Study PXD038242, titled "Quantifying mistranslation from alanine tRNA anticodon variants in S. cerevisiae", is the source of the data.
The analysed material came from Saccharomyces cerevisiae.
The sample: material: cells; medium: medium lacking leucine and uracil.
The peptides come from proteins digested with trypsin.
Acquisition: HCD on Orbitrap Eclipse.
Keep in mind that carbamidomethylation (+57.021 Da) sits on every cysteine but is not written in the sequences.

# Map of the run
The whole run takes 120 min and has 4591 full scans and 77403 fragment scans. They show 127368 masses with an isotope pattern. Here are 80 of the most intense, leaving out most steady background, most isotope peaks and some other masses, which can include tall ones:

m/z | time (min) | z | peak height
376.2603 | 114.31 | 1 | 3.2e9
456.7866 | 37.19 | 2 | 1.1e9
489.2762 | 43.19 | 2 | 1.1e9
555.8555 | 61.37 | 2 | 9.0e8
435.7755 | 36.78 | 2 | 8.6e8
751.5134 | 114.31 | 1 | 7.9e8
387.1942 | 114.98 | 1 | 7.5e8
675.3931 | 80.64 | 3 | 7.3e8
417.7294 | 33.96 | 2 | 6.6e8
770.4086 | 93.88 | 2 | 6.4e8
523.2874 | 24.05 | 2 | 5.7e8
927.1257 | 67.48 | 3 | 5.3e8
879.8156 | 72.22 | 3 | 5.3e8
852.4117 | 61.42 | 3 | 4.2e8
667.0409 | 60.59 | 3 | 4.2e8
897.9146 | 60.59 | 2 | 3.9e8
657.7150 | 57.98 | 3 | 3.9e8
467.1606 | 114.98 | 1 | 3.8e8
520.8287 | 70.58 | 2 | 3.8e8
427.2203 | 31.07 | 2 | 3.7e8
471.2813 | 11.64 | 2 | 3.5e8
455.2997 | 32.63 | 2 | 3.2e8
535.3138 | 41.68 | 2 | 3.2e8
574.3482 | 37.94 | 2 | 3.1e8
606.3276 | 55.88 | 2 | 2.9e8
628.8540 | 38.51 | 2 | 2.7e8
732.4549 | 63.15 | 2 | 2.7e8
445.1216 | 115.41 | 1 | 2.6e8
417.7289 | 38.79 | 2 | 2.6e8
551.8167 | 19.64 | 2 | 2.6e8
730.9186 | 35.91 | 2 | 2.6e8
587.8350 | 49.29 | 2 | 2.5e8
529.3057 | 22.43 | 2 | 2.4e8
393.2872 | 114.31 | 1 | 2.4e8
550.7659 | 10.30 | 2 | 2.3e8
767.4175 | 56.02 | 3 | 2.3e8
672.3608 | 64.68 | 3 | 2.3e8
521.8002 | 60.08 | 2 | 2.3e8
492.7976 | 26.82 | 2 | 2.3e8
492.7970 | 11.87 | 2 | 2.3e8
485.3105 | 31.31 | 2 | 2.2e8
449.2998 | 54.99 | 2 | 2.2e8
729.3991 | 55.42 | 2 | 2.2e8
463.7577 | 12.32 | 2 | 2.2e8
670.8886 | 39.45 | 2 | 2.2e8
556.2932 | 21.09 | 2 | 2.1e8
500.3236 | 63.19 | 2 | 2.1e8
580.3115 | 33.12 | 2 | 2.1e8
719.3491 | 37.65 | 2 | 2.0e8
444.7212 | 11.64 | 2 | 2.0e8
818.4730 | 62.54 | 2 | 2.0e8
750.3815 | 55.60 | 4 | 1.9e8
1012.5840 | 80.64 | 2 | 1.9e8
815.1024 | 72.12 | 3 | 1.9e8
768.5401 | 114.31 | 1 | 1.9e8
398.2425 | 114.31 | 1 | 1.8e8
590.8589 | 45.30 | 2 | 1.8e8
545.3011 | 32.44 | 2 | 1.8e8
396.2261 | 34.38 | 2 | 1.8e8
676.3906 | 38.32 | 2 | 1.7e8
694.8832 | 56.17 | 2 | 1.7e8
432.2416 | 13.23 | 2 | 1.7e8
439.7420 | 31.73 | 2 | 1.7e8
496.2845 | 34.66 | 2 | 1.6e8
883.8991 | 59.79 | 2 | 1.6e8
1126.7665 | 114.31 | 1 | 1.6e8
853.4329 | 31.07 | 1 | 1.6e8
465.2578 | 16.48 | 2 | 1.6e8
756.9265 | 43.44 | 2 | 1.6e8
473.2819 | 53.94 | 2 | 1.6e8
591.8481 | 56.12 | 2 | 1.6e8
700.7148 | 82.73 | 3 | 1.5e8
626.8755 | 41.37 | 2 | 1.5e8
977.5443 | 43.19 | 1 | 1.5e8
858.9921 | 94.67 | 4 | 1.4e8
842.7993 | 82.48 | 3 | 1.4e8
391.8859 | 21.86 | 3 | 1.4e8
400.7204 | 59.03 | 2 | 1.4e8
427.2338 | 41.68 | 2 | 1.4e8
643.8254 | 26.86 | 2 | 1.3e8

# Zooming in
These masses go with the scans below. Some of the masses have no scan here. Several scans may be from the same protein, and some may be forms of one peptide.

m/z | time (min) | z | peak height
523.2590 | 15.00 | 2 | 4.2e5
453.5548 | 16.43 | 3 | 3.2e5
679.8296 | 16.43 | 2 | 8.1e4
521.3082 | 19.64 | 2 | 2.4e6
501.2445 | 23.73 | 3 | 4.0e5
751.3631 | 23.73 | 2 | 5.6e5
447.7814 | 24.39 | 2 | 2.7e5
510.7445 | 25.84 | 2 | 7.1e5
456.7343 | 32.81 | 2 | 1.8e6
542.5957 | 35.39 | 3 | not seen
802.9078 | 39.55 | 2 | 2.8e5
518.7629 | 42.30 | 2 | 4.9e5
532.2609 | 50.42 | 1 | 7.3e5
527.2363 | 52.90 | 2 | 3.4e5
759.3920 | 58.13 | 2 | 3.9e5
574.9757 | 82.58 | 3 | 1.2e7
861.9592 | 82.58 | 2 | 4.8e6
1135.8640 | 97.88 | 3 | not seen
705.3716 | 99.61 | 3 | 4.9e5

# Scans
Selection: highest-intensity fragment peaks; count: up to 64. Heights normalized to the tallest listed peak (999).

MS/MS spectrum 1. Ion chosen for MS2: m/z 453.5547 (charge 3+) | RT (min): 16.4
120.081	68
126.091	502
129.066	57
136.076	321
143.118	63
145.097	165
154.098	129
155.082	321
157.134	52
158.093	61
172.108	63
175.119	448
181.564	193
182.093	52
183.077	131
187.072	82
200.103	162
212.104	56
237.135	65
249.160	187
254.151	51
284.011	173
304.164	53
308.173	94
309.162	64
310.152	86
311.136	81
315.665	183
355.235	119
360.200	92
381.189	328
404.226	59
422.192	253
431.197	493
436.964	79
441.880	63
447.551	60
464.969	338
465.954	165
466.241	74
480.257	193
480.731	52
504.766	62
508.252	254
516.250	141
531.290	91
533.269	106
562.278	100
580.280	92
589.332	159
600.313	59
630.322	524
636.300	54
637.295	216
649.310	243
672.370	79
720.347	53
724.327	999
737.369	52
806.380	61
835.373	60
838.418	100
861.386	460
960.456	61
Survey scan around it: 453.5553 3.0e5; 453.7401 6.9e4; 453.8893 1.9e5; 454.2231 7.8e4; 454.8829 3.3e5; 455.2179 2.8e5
First choice: QAGAAVHSEGFER [firm, 99%]
Fragment ions: 724.327 y6, 431.197 y7^2, 861.386 y7, 175.119 y1, 381.189 b5-H2O, 508.252 y4, 422.192 y7-H2O^2, 637.295 y5, 480.257 b6-H2O, 200.103 b2, 516.250 y9^2, 183.077 b2-NH3, 308.173 AVH internal, 580.280 y11^2, 310.152 b4-H2O, 187.072 EG internal, 311.136 b4-NH3, 120.081 imm. F, 237.135 VH internal, 309.162 b7-H2O^2, 172.108 a2, 960.456 y8, 158.093 y1-NH3, 447.551 p-H2O^3, 129.066 AG internal, 304.164 y2, 182.093 b2-H2O, 480.731 y8^2

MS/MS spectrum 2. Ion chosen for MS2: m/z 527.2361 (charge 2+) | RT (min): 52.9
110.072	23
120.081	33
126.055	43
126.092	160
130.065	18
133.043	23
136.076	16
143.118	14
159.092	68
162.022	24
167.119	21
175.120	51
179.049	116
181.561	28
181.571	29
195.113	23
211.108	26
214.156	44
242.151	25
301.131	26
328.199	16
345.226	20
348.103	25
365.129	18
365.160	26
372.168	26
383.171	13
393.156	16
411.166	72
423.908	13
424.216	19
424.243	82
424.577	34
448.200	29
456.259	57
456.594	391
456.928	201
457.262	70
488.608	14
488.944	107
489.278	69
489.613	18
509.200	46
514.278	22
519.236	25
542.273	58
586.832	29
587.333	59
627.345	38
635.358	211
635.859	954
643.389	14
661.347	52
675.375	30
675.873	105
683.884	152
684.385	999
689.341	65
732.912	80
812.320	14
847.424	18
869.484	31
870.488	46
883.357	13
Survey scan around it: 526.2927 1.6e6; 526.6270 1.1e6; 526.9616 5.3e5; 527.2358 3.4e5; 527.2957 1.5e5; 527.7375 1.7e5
First choice: K(ac)AYHFWC [good, 90%]
Fragment ions: 126.092 imm. K(ac)-NH3, 179.049 y1, 159.092 imm. W, 689.341 b5, 542.273 b4, 661.347 a5, 214.156 a2, 120.081 imm. F, 242.151 b2, 110.072 imm. H, 133.043 imm. C(cam), 514.278 a4, 365.129 y2, 136.076 imm. Y, 143.118 a1, 812.320 y5, 883.357 y6

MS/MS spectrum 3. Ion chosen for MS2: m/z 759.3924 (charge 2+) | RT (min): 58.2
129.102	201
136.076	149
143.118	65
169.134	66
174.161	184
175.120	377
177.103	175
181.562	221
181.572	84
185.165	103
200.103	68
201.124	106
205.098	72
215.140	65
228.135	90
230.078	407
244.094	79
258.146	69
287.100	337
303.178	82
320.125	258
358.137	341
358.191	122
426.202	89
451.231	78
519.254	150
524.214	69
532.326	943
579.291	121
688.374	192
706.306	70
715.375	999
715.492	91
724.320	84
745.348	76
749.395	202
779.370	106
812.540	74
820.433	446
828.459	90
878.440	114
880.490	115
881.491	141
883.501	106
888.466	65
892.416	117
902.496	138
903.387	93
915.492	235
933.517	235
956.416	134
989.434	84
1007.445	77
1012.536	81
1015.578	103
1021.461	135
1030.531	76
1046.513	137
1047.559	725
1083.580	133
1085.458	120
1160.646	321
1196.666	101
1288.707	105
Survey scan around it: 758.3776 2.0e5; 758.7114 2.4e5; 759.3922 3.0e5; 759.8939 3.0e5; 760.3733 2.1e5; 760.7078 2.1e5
First choice: NDGAINLAK(ac)QFER [firm, 99%]
Fragment ions: 1047.559 y8, 820.433 y6, 230.078 b2, 175.120 y1, 358.137 b4, 287.100 b3, 1160.646 y9, 933.517 y7, 749.395 y5, 579.291 y4, 1288.707 y11, 244.094 DGA internal, 451.231 y3, 1030.531 y8-NH3, 143.118 imm. K(ac)

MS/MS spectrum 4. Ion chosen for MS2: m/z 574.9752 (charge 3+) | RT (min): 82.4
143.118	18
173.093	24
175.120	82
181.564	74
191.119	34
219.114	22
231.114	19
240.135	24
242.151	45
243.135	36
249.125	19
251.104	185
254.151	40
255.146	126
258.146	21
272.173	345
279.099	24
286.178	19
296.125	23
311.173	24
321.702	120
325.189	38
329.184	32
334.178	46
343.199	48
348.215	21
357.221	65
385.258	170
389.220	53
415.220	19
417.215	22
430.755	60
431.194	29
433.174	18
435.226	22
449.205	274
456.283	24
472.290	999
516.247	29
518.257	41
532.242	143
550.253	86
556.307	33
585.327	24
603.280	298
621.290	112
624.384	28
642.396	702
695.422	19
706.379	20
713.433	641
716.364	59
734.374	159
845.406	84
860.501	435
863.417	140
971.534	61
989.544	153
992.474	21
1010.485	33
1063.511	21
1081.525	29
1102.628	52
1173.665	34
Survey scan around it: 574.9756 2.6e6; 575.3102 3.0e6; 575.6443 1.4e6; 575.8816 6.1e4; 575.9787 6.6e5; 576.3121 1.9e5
First choice: DYK(ac)TALEFAK(ac)SLPR [good, 90%]
Fragment ions: 472.290 y4, 642.396 y5, 713.433 y6, 860.501 y7, 272.173 y2, 603.280 b5-H2O, 449.205 b3, 251.104 a2, 385.258 y3, 734.374 b6, 989.544 y8, 532.242 b4-H2O, 863.417 b7, 255.146 y2-NH3, 321.702 y5^2, 621.290 b5, 550.253 b4, 845.406 b7-H2O, 175.120 y1, 357.221 y6^2, 971.534 y8-H2O, 430.755 y7^2, 716.364 b6-H2O, 389.220 FAK(ac) internal, 1102.628 y9, 343.199 K(ac)TA internal, 334.178 YK(ac) internal, 242.151 AK(ac) internal, 325.189 K(ac)TA-H2O internal, 243.135 LE internal, 191.119 FA-CO internal, 1173.665 y10, 1010.485 b8, 329.184 AK(ac)S internal, 431.194 b3-H2O, 1081.525 b9, 624.384 y5-H2O, 279.099 b2, 456.283 K(ac)TAL internal, 240.135 K(ac)S-H2O internal, 311.173 AK(ac)S-H2O internal, 173.093 TA internal, 435.226 YK(ac)T internal, 417.215 YK(ac)T-H2O internal, 219.114 FA internal, 348.215 y6-H2O^2, 992.474 b8-H2O, 258.146 K(ac)S internal, 1063.511 b9-H2O, 706.379 a6, 286.178 TAL internal, 415.220 TALE internal, 695.422 y6-H2O, 143.118 imm. K(ac)

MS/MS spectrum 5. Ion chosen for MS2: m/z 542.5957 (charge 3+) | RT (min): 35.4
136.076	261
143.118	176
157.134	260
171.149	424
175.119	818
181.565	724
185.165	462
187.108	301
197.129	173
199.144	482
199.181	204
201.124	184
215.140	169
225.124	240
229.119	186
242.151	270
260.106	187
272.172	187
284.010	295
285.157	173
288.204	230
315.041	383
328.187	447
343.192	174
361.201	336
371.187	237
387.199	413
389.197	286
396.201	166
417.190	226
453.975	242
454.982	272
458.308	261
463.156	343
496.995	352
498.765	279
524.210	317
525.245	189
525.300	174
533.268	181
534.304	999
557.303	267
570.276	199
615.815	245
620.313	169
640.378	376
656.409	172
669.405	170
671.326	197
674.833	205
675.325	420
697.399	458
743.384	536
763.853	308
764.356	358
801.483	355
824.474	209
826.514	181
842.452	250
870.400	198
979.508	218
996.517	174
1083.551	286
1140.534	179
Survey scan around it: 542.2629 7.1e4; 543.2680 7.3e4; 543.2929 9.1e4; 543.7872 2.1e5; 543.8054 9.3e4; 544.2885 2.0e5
First choice: VCQVCHVWK(ac)PDR [firm, 99%]
Fragment ions: 175.119 y1, 743.384 y5, 675.325 y10-NH3^2, 387.199 y3, 764.356 y11^2 13C, 763.853 y11^2, 557.303 y4, 842.452 y6, 979.508 y7, 674.833 y10-H2O^2, 570.276 y8^2, 260.106 b2, 143.118 imm. K(ac)

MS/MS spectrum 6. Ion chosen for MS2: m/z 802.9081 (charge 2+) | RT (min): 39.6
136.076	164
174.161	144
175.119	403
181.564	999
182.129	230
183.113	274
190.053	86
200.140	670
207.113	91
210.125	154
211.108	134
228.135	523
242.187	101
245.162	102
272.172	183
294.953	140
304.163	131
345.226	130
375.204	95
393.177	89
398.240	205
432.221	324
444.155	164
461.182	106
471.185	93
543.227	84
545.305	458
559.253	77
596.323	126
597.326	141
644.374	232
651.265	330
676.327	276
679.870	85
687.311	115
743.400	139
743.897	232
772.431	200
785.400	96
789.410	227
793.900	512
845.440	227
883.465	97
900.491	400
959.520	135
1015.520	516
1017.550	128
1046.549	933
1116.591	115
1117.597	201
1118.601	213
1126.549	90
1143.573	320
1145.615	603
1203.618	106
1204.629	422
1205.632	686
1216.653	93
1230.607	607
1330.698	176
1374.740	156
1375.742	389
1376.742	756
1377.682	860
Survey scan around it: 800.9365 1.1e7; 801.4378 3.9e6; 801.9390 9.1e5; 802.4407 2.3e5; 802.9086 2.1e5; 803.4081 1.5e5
First choice: QVFSQDQQVLQER [firm, 99%]
Fragment ions: 1377.682 y11, 200.140 a2, 1230.607 y10, 228.135 b2, 1015.520 y8, 793.900 p-H2O^2, 545.305 y4, 175.119 y1, 900.491 y7, 432.221 y3, 1143.573 y9, 644.374 y5, 772.431 y6, 210.125 b2-H2O, 211.108 b2-NH3, 304.163 y2, 687.311 b6-H2O, 883.465 y7-NH3, 375.204 b3, 1126.549 y9-NH3

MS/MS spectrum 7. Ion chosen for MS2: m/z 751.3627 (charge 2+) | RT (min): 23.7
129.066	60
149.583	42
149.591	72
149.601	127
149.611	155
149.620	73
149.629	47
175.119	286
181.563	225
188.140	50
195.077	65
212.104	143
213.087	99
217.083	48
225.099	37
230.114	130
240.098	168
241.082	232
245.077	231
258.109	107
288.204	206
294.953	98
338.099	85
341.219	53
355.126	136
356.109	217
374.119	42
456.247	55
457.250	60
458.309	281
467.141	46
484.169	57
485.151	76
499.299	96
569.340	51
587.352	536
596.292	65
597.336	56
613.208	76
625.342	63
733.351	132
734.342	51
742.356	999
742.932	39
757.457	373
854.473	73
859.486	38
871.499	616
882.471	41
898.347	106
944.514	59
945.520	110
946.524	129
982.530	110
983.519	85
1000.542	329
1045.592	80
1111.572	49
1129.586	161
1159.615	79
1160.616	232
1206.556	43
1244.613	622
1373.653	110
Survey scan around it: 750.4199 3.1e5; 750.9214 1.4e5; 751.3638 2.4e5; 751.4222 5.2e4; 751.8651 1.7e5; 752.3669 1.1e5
First choice: QEDEENK(ac)EK(ac)LR [good, 90%]
Fragment ions: 742.356 p-H2O^2, 1244.613 y9, 871.499 y6, 587.352 y4, 757.457 y5, 1000.542 y7, 175.119 y1, 458.309 y3, 241.082 b2-NH3, 245.077 ED internal, 356.109 b3-NH3, 288.204 y2, 240.098 b2-H2O, 1129.586 y8, 355.126 b3-H2O, 230.114 a2, 982.530 y7-H2O, 1373.653 y10, 258.109 b2, 898.347 b7-NH3, 983.519 y7-NH3, 485.151 b4-NH3, 613.208 b5-H2O, 854.473 y6-NH3, 484.169 b4-H2O, 569.340 y4-H2O, 1111.572 y8-H2O, 217.083 ED-CO internal, 374.119 EDE internal

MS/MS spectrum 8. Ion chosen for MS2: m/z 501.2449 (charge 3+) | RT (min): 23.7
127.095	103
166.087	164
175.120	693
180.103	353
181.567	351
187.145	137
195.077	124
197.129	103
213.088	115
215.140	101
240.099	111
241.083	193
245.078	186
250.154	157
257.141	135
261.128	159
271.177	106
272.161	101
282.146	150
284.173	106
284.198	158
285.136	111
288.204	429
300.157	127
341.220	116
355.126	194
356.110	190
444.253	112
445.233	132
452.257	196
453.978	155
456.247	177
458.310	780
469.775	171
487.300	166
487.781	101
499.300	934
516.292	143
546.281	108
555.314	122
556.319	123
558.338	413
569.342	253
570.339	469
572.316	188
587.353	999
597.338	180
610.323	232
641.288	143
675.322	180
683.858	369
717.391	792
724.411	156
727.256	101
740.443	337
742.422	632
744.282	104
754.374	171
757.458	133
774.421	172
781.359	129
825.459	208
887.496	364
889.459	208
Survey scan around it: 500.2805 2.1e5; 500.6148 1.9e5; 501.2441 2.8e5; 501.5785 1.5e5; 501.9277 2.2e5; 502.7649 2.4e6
The same neutral mass as scan 7, in a different charge state and at about the same time. Recurring here: that scan's y1, y2, y3, y4 and y5.
First choice: QEDEENK(ac)EK(ac)LR [good, 90%]
Fragment ions: 587.353 y4, 458.310 y3, 175.120 y1, 288.204 y2, 569.342 y4-H2O, 355.126 b3-H2O, 241.083 b2-NH3, 356.110 b3-NH3, 757.458 y5, 240.099 b2-H2O, 271.177 y2-NH3, 727.256 b6-H2O

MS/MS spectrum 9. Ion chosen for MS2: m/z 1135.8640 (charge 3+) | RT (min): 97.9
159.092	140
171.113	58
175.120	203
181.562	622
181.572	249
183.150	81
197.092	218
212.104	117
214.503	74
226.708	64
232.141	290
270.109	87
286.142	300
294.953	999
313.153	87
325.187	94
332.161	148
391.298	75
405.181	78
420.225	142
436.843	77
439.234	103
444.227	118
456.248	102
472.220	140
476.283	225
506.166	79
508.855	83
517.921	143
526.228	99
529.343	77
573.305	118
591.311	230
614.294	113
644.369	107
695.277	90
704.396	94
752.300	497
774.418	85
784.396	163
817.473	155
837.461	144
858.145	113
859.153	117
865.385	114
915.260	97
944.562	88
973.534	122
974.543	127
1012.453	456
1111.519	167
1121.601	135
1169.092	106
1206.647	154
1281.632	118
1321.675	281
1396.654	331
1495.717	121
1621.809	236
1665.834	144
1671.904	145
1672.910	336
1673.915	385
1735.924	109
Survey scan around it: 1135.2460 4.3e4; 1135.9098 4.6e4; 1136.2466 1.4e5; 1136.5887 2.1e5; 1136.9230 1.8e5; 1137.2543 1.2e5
First choice: no peptide assigned

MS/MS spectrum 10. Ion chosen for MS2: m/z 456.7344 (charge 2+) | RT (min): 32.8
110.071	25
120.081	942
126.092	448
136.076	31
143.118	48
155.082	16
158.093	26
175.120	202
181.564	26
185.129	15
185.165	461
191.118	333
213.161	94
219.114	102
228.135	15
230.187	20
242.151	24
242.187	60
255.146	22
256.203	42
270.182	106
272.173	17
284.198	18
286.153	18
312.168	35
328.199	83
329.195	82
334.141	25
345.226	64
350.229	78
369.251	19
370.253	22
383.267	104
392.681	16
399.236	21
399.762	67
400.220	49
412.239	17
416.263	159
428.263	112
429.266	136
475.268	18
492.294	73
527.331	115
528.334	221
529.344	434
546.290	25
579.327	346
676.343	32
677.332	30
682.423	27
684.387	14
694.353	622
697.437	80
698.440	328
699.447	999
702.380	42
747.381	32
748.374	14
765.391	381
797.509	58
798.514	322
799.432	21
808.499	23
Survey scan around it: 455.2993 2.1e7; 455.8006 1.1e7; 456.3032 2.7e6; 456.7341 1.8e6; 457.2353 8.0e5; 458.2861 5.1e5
First choice: FADSFK(ac)R [firm, 99%]
Fragment ions: 120.081 imm. F, 694.353 y5, 126.092 imm. K(ac)-NH3, 765.391 y6, 579.327 y4, 191.118 a2, 175.120 y1, 219.114 b2, 328.199 y2-NH3, 492.294 y3, 345.226 y2, 143.118 imm. K(ac), 676.343 y5-H2O, 747.381 y6-H2O, 677.332 y5-NH3, 158.093 y1-NH3, 334.141 b3, 475.268 y3-NH3

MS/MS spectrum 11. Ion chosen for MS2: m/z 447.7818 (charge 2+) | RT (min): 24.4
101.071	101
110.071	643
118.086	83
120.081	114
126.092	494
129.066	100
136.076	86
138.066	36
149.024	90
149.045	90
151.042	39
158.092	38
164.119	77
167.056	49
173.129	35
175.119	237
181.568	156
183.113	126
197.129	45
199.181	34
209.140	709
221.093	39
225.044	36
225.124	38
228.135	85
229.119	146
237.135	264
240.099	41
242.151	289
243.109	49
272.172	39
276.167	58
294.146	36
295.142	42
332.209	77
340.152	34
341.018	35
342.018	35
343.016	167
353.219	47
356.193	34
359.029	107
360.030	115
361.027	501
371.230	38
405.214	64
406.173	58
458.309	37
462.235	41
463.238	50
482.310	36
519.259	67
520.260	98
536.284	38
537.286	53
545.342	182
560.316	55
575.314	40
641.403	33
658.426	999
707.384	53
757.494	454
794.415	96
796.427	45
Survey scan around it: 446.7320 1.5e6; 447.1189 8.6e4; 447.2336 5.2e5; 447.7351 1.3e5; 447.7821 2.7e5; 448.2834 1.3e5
First choice: HVLSK(ac)LR [firm, 99%]
Fragment ions: 658.426 y5, 209.140 a2, 110.071 imm. H, 126.092 imm. K(ac)-NH3, 757.494 y6, 237.135 b2, 175.119 y1, 545.342 y4, 332.209 b3-H2O, 353.219 LSK(ac)-H2O internal, 158.092 y1-NH3, 371.230 LSK(ac) internal, 458.309 y3, 641.403 y5-NH3

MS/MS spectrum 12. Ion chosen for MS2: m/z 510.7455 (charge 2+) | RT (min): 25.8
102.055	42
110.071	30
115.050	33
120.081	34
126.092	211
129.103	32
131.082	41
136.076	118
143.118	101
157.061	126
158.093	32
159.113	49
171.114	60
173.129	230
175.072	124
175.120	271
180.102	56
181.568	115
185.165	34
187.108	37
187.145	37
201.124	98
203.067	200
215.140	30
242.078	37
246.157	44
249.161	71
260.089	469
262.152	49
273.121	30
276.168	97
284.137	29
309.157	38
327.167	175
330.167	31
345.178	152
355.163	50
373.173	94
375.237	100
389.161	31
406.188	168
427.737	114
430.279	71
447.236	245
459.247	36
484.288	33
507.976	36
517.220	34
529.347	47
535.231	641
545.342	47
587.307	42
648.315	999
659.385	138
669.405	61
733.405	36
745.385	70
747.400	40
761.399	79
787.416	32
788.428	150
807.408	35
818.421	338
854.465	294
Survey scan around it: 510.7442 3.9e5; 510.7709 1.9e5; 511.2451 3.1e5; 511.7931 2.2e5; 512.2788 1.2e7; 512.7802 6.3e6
First choice: SDGLIECAR [firm, 99%]
Fragment ions: 648.315 y5, 535.231 y4, 260.089 b3, 818.421 y7, 175.120 y1, 203.067 b2, 406.188 y3, 345.178 a4, 175.072 a2, 143.118 GL-CO internal, 373.173 b4, 761.399 y6, 171.114 GL internal, 355.163 b4-H2O, 246.157 y2, 102.055 imm. E, 242.078 b3-H2O, 517.220 y4-H2O, 158.093 y1-NH3, 389.161 y3-NH3

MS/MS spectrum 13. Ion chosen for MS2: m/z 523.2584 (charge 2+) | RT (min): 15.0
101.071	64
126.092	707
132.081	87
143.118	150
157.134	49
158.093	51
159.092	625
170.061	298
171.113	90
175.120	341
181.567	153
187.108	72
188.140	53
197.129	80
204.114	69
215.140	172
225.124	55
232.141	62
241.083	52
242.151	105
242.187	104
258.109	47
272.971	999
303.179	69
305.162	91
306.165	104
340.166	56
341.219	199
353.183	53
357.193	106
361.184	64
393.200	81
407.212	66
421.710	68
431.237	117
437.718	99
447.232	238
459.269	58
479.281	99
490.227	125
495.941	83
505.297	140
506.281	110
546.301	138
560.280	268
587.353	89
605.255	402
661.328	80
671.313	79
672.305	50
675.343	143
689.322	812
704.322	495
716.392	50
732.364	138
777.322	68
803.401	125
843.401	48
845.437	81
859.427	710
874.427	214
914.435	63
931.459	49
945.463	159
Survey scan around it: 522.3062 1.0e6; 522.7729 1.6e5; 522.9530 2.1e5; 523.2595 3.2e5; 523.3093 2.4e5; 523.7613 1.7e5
First choice: WK(ac)EEQQR [firm, 99%]
Fragment ions: 689.322 y5, 859.427 y6, 126.092 imm. K(ac)-NH3, 159.092 imm. W, 175.120 y1, 560.280 y4, 143.118 imm. K(ac), 431.237 y3, 357.193 b2, 671.313 y5-H2O, 303.179 y2, 101.071 imm. Q, 340.166 b2-NH3, 158.093 y1-NH3

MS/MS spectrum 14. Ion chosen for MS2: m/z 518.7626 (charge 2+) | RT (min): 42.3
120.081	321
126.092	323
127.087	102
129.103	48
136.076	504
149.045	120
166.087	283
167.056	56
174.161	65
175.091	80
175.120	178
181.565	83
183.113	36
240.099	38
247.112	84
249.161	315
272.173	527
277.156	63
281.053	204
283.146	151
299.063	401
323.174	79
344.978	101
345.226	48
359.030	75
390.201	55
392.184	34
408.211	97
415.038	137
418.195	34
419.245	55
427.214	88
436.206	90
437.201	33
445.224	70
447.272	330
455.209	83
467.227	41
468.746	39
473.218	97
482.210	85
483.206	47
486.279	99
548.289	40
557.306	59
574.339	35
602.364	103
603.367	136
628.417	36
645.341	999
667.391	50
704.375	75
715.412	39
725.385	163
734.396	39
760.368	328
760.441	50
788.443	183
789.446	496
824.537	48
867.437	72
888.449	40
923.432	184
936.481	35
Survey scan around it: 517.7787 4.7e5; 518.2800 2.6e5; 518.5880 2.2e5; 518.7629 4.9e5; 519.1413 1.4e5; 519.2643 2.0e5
First choice: IYDPELMR [firm, 99%]
Fragment ions: 645.341 y5, 136.076 imm. Y, 760.368 y6, 249.161 a2, 923.432 y7, 175.120 y1, 323.174 y5^2, 277.156 b2, 419.245 y3, 548.289 y4, 392.184 b3

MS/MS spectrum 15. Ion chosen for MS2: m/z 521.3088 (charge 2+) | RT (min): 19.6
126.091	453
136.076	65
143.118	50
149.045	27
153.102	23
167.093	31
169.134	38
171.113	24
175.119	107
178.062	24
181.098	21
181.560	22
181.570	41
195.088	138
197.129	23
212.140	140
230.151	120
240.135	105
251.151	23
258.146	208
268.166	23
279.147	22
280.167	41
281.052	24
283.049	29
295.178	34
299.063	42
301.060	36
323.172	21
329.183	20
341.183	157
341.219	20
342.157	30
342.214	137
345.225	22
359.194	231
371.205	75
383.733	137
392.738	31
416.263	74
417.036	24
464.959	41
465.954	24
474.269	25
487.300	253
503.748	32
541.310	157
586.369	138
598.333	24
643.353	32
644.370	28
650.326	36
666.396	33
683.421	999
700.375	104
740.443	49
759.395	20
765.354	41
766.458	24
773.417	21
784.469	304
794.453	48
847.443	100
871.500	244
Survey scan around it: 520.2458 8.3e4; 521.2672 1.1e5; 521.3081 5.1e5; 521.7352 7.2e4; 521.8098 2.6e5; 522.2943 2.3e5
First choice: K(ac)STPVAAK(ac)R [good, 90%]
Fragment ions: 683.421 y6, 126.091 imm. K(ac)-NH3, 784.469 y7, 487.300 y4, 871.500 y8, 359.194 b3, 258.146 b2, 341.183 b3-H2O, 586.369 y5, 342.214 y6^2, 383.733 y7-H2O^2, 230.151 a2, 175.119 y1, 240.135 b2-H2O, 416.263 y3, 143.118 a1, 169.134 PV-CO internal, 666.396 y6-NH3, 392.738 y7^2, 766.458 y7-H2O, 171.113 VA internal, 197.129 PV internal, 268.166 PVA internal, 345.225 y2

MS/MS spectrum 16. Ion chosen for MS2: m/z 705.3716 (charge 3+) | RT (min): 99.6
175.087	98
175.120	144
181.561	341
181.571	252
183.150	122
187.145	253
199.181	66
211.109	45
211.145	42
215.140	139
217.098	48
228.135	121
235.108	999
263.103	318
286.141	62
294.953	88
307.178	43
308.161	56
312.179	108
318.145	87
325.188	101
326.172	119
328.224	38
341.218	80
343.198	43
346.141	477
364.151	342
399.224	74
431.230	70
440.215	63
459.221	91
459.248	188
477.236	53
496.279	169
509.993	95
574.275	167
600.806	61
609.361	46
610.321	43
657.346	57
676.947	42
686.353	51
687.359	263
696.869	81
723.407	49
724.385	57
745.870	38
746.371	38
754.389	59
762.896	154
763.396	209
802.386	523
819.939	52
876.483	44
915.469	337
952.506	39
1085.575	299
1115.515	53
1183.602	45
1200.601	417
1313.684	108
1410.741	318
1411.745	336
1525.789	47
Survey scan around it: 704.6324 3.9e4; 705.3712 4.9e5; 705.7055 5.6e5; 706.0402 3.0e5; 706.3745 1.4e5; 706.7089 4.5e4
First choice: DFTLLNPLDK(ac)IDLDFHR [firm, 99%]
Fragment ions: 235.108 a2, 802.386 y6, 346.141 b3-H2O, 1200.601 y9, 364.151 b3, 915.469 y7, 1411.745 y11 13C, 263.103 b2, 1410.741 y11, 1085.575 y8, 687.359 y5, 187.145 TL-CO internal, 763.396 y12^2 13C, 459.248 y3, 496.279 PLDK(ac) internal, 574.275 y4, 762.896 y12^2, 175.120 y1, 215.140 TL internal, 183.150 PL-CO internal, 228.135 LN internal, 326.172 PLD internal, 312.179 y2, 1313.684 y10, 325.188 LNP internal, 459.221 b4-H2O, 696.869 y11-H2O^2, 341.218 LLN internal, 399.224 LDK(ac) internal, 440.215 NPLD internal, 286.141 DK(ac) internal, 600.806 y9^2, 754.389 y12-NH3^2, 657.346 y10^2, 724.385 PLDK(ac)ID internal, 477.236 b4, 686.353 b6-H2O, 609.361 PLDK(ac)I internal, 211.145 PL internal, 328.224 TLL internal

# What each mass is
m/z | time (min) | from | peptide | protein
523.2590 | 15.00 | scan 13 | WK(ac)EEQQR | TRM9
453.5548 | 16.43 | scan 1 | QAGAAVHSEGFER | TRM9
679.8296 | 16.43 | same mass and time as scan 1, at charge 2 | QAGAAVHSEGFER | TRM9
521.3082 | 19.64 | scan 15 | K(ac)STPVAAK(ac)R | BAP2 (or a close relative)
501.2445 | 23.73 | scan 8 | QEDEENK(ac)EK(ac)LR | BAP2
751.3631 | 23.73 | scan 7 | QEDEENK(ac)EK(ac)LR | BAP2
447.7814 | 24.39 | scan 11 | HVLSK(ac)LR | TRM9
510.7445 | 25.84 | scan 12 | SDGLIECAR | TRM9
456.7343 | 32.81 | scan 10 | FADSFK(ac)R | BAP2
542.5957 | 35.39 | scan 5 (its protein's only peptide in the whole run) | VCQVCHVWK(ac)PDR | PFA3 (rests on one peptide)
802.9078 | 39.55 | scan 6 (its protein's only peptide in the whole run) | QVFSQDQQVLQER | PCF11 (rests on one peptide)
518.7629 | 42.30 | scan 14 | IYDPELMR | BAP2
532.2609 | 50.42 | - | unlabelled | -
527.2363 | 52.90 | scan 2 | K(ac)AYHFWC | BAP2
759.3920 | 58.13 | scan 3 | NDGAINLAK(ac)QFER | UTP23
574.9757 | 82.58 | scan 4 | DYK(ac)TALEFAK(ac)SLPR | IMD3
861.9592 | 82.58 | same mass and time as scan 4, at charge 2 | DYK(ac)TALEFAK(ac)SLPR | IMD3
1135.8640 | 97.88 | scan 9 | unlabelled | -
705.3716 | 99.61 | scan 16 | DFTLLNPLDK(ac)IDLDFHR | BAP2

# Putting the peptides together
- Scans 1, 11, 12 and 13: 4 peptides of tRNA (carboxymethyluridine(34)-5-O)-methyltransferase (TRM9, P49957). These scans cover residues 74-82, 129-135, 210-216 and 257-269 of its 279 residues.
- Scans 2, 7, 8, 10, 14, 15 and 16: 6 peptides of Leu/Val/Ile amino-acid permease (BAP2, P38084). These scans cover residues 54-60, 319-327, 560-576, 578-596 and 603-609 of its 609 residues. 1 of the peptides could also come from a close relative.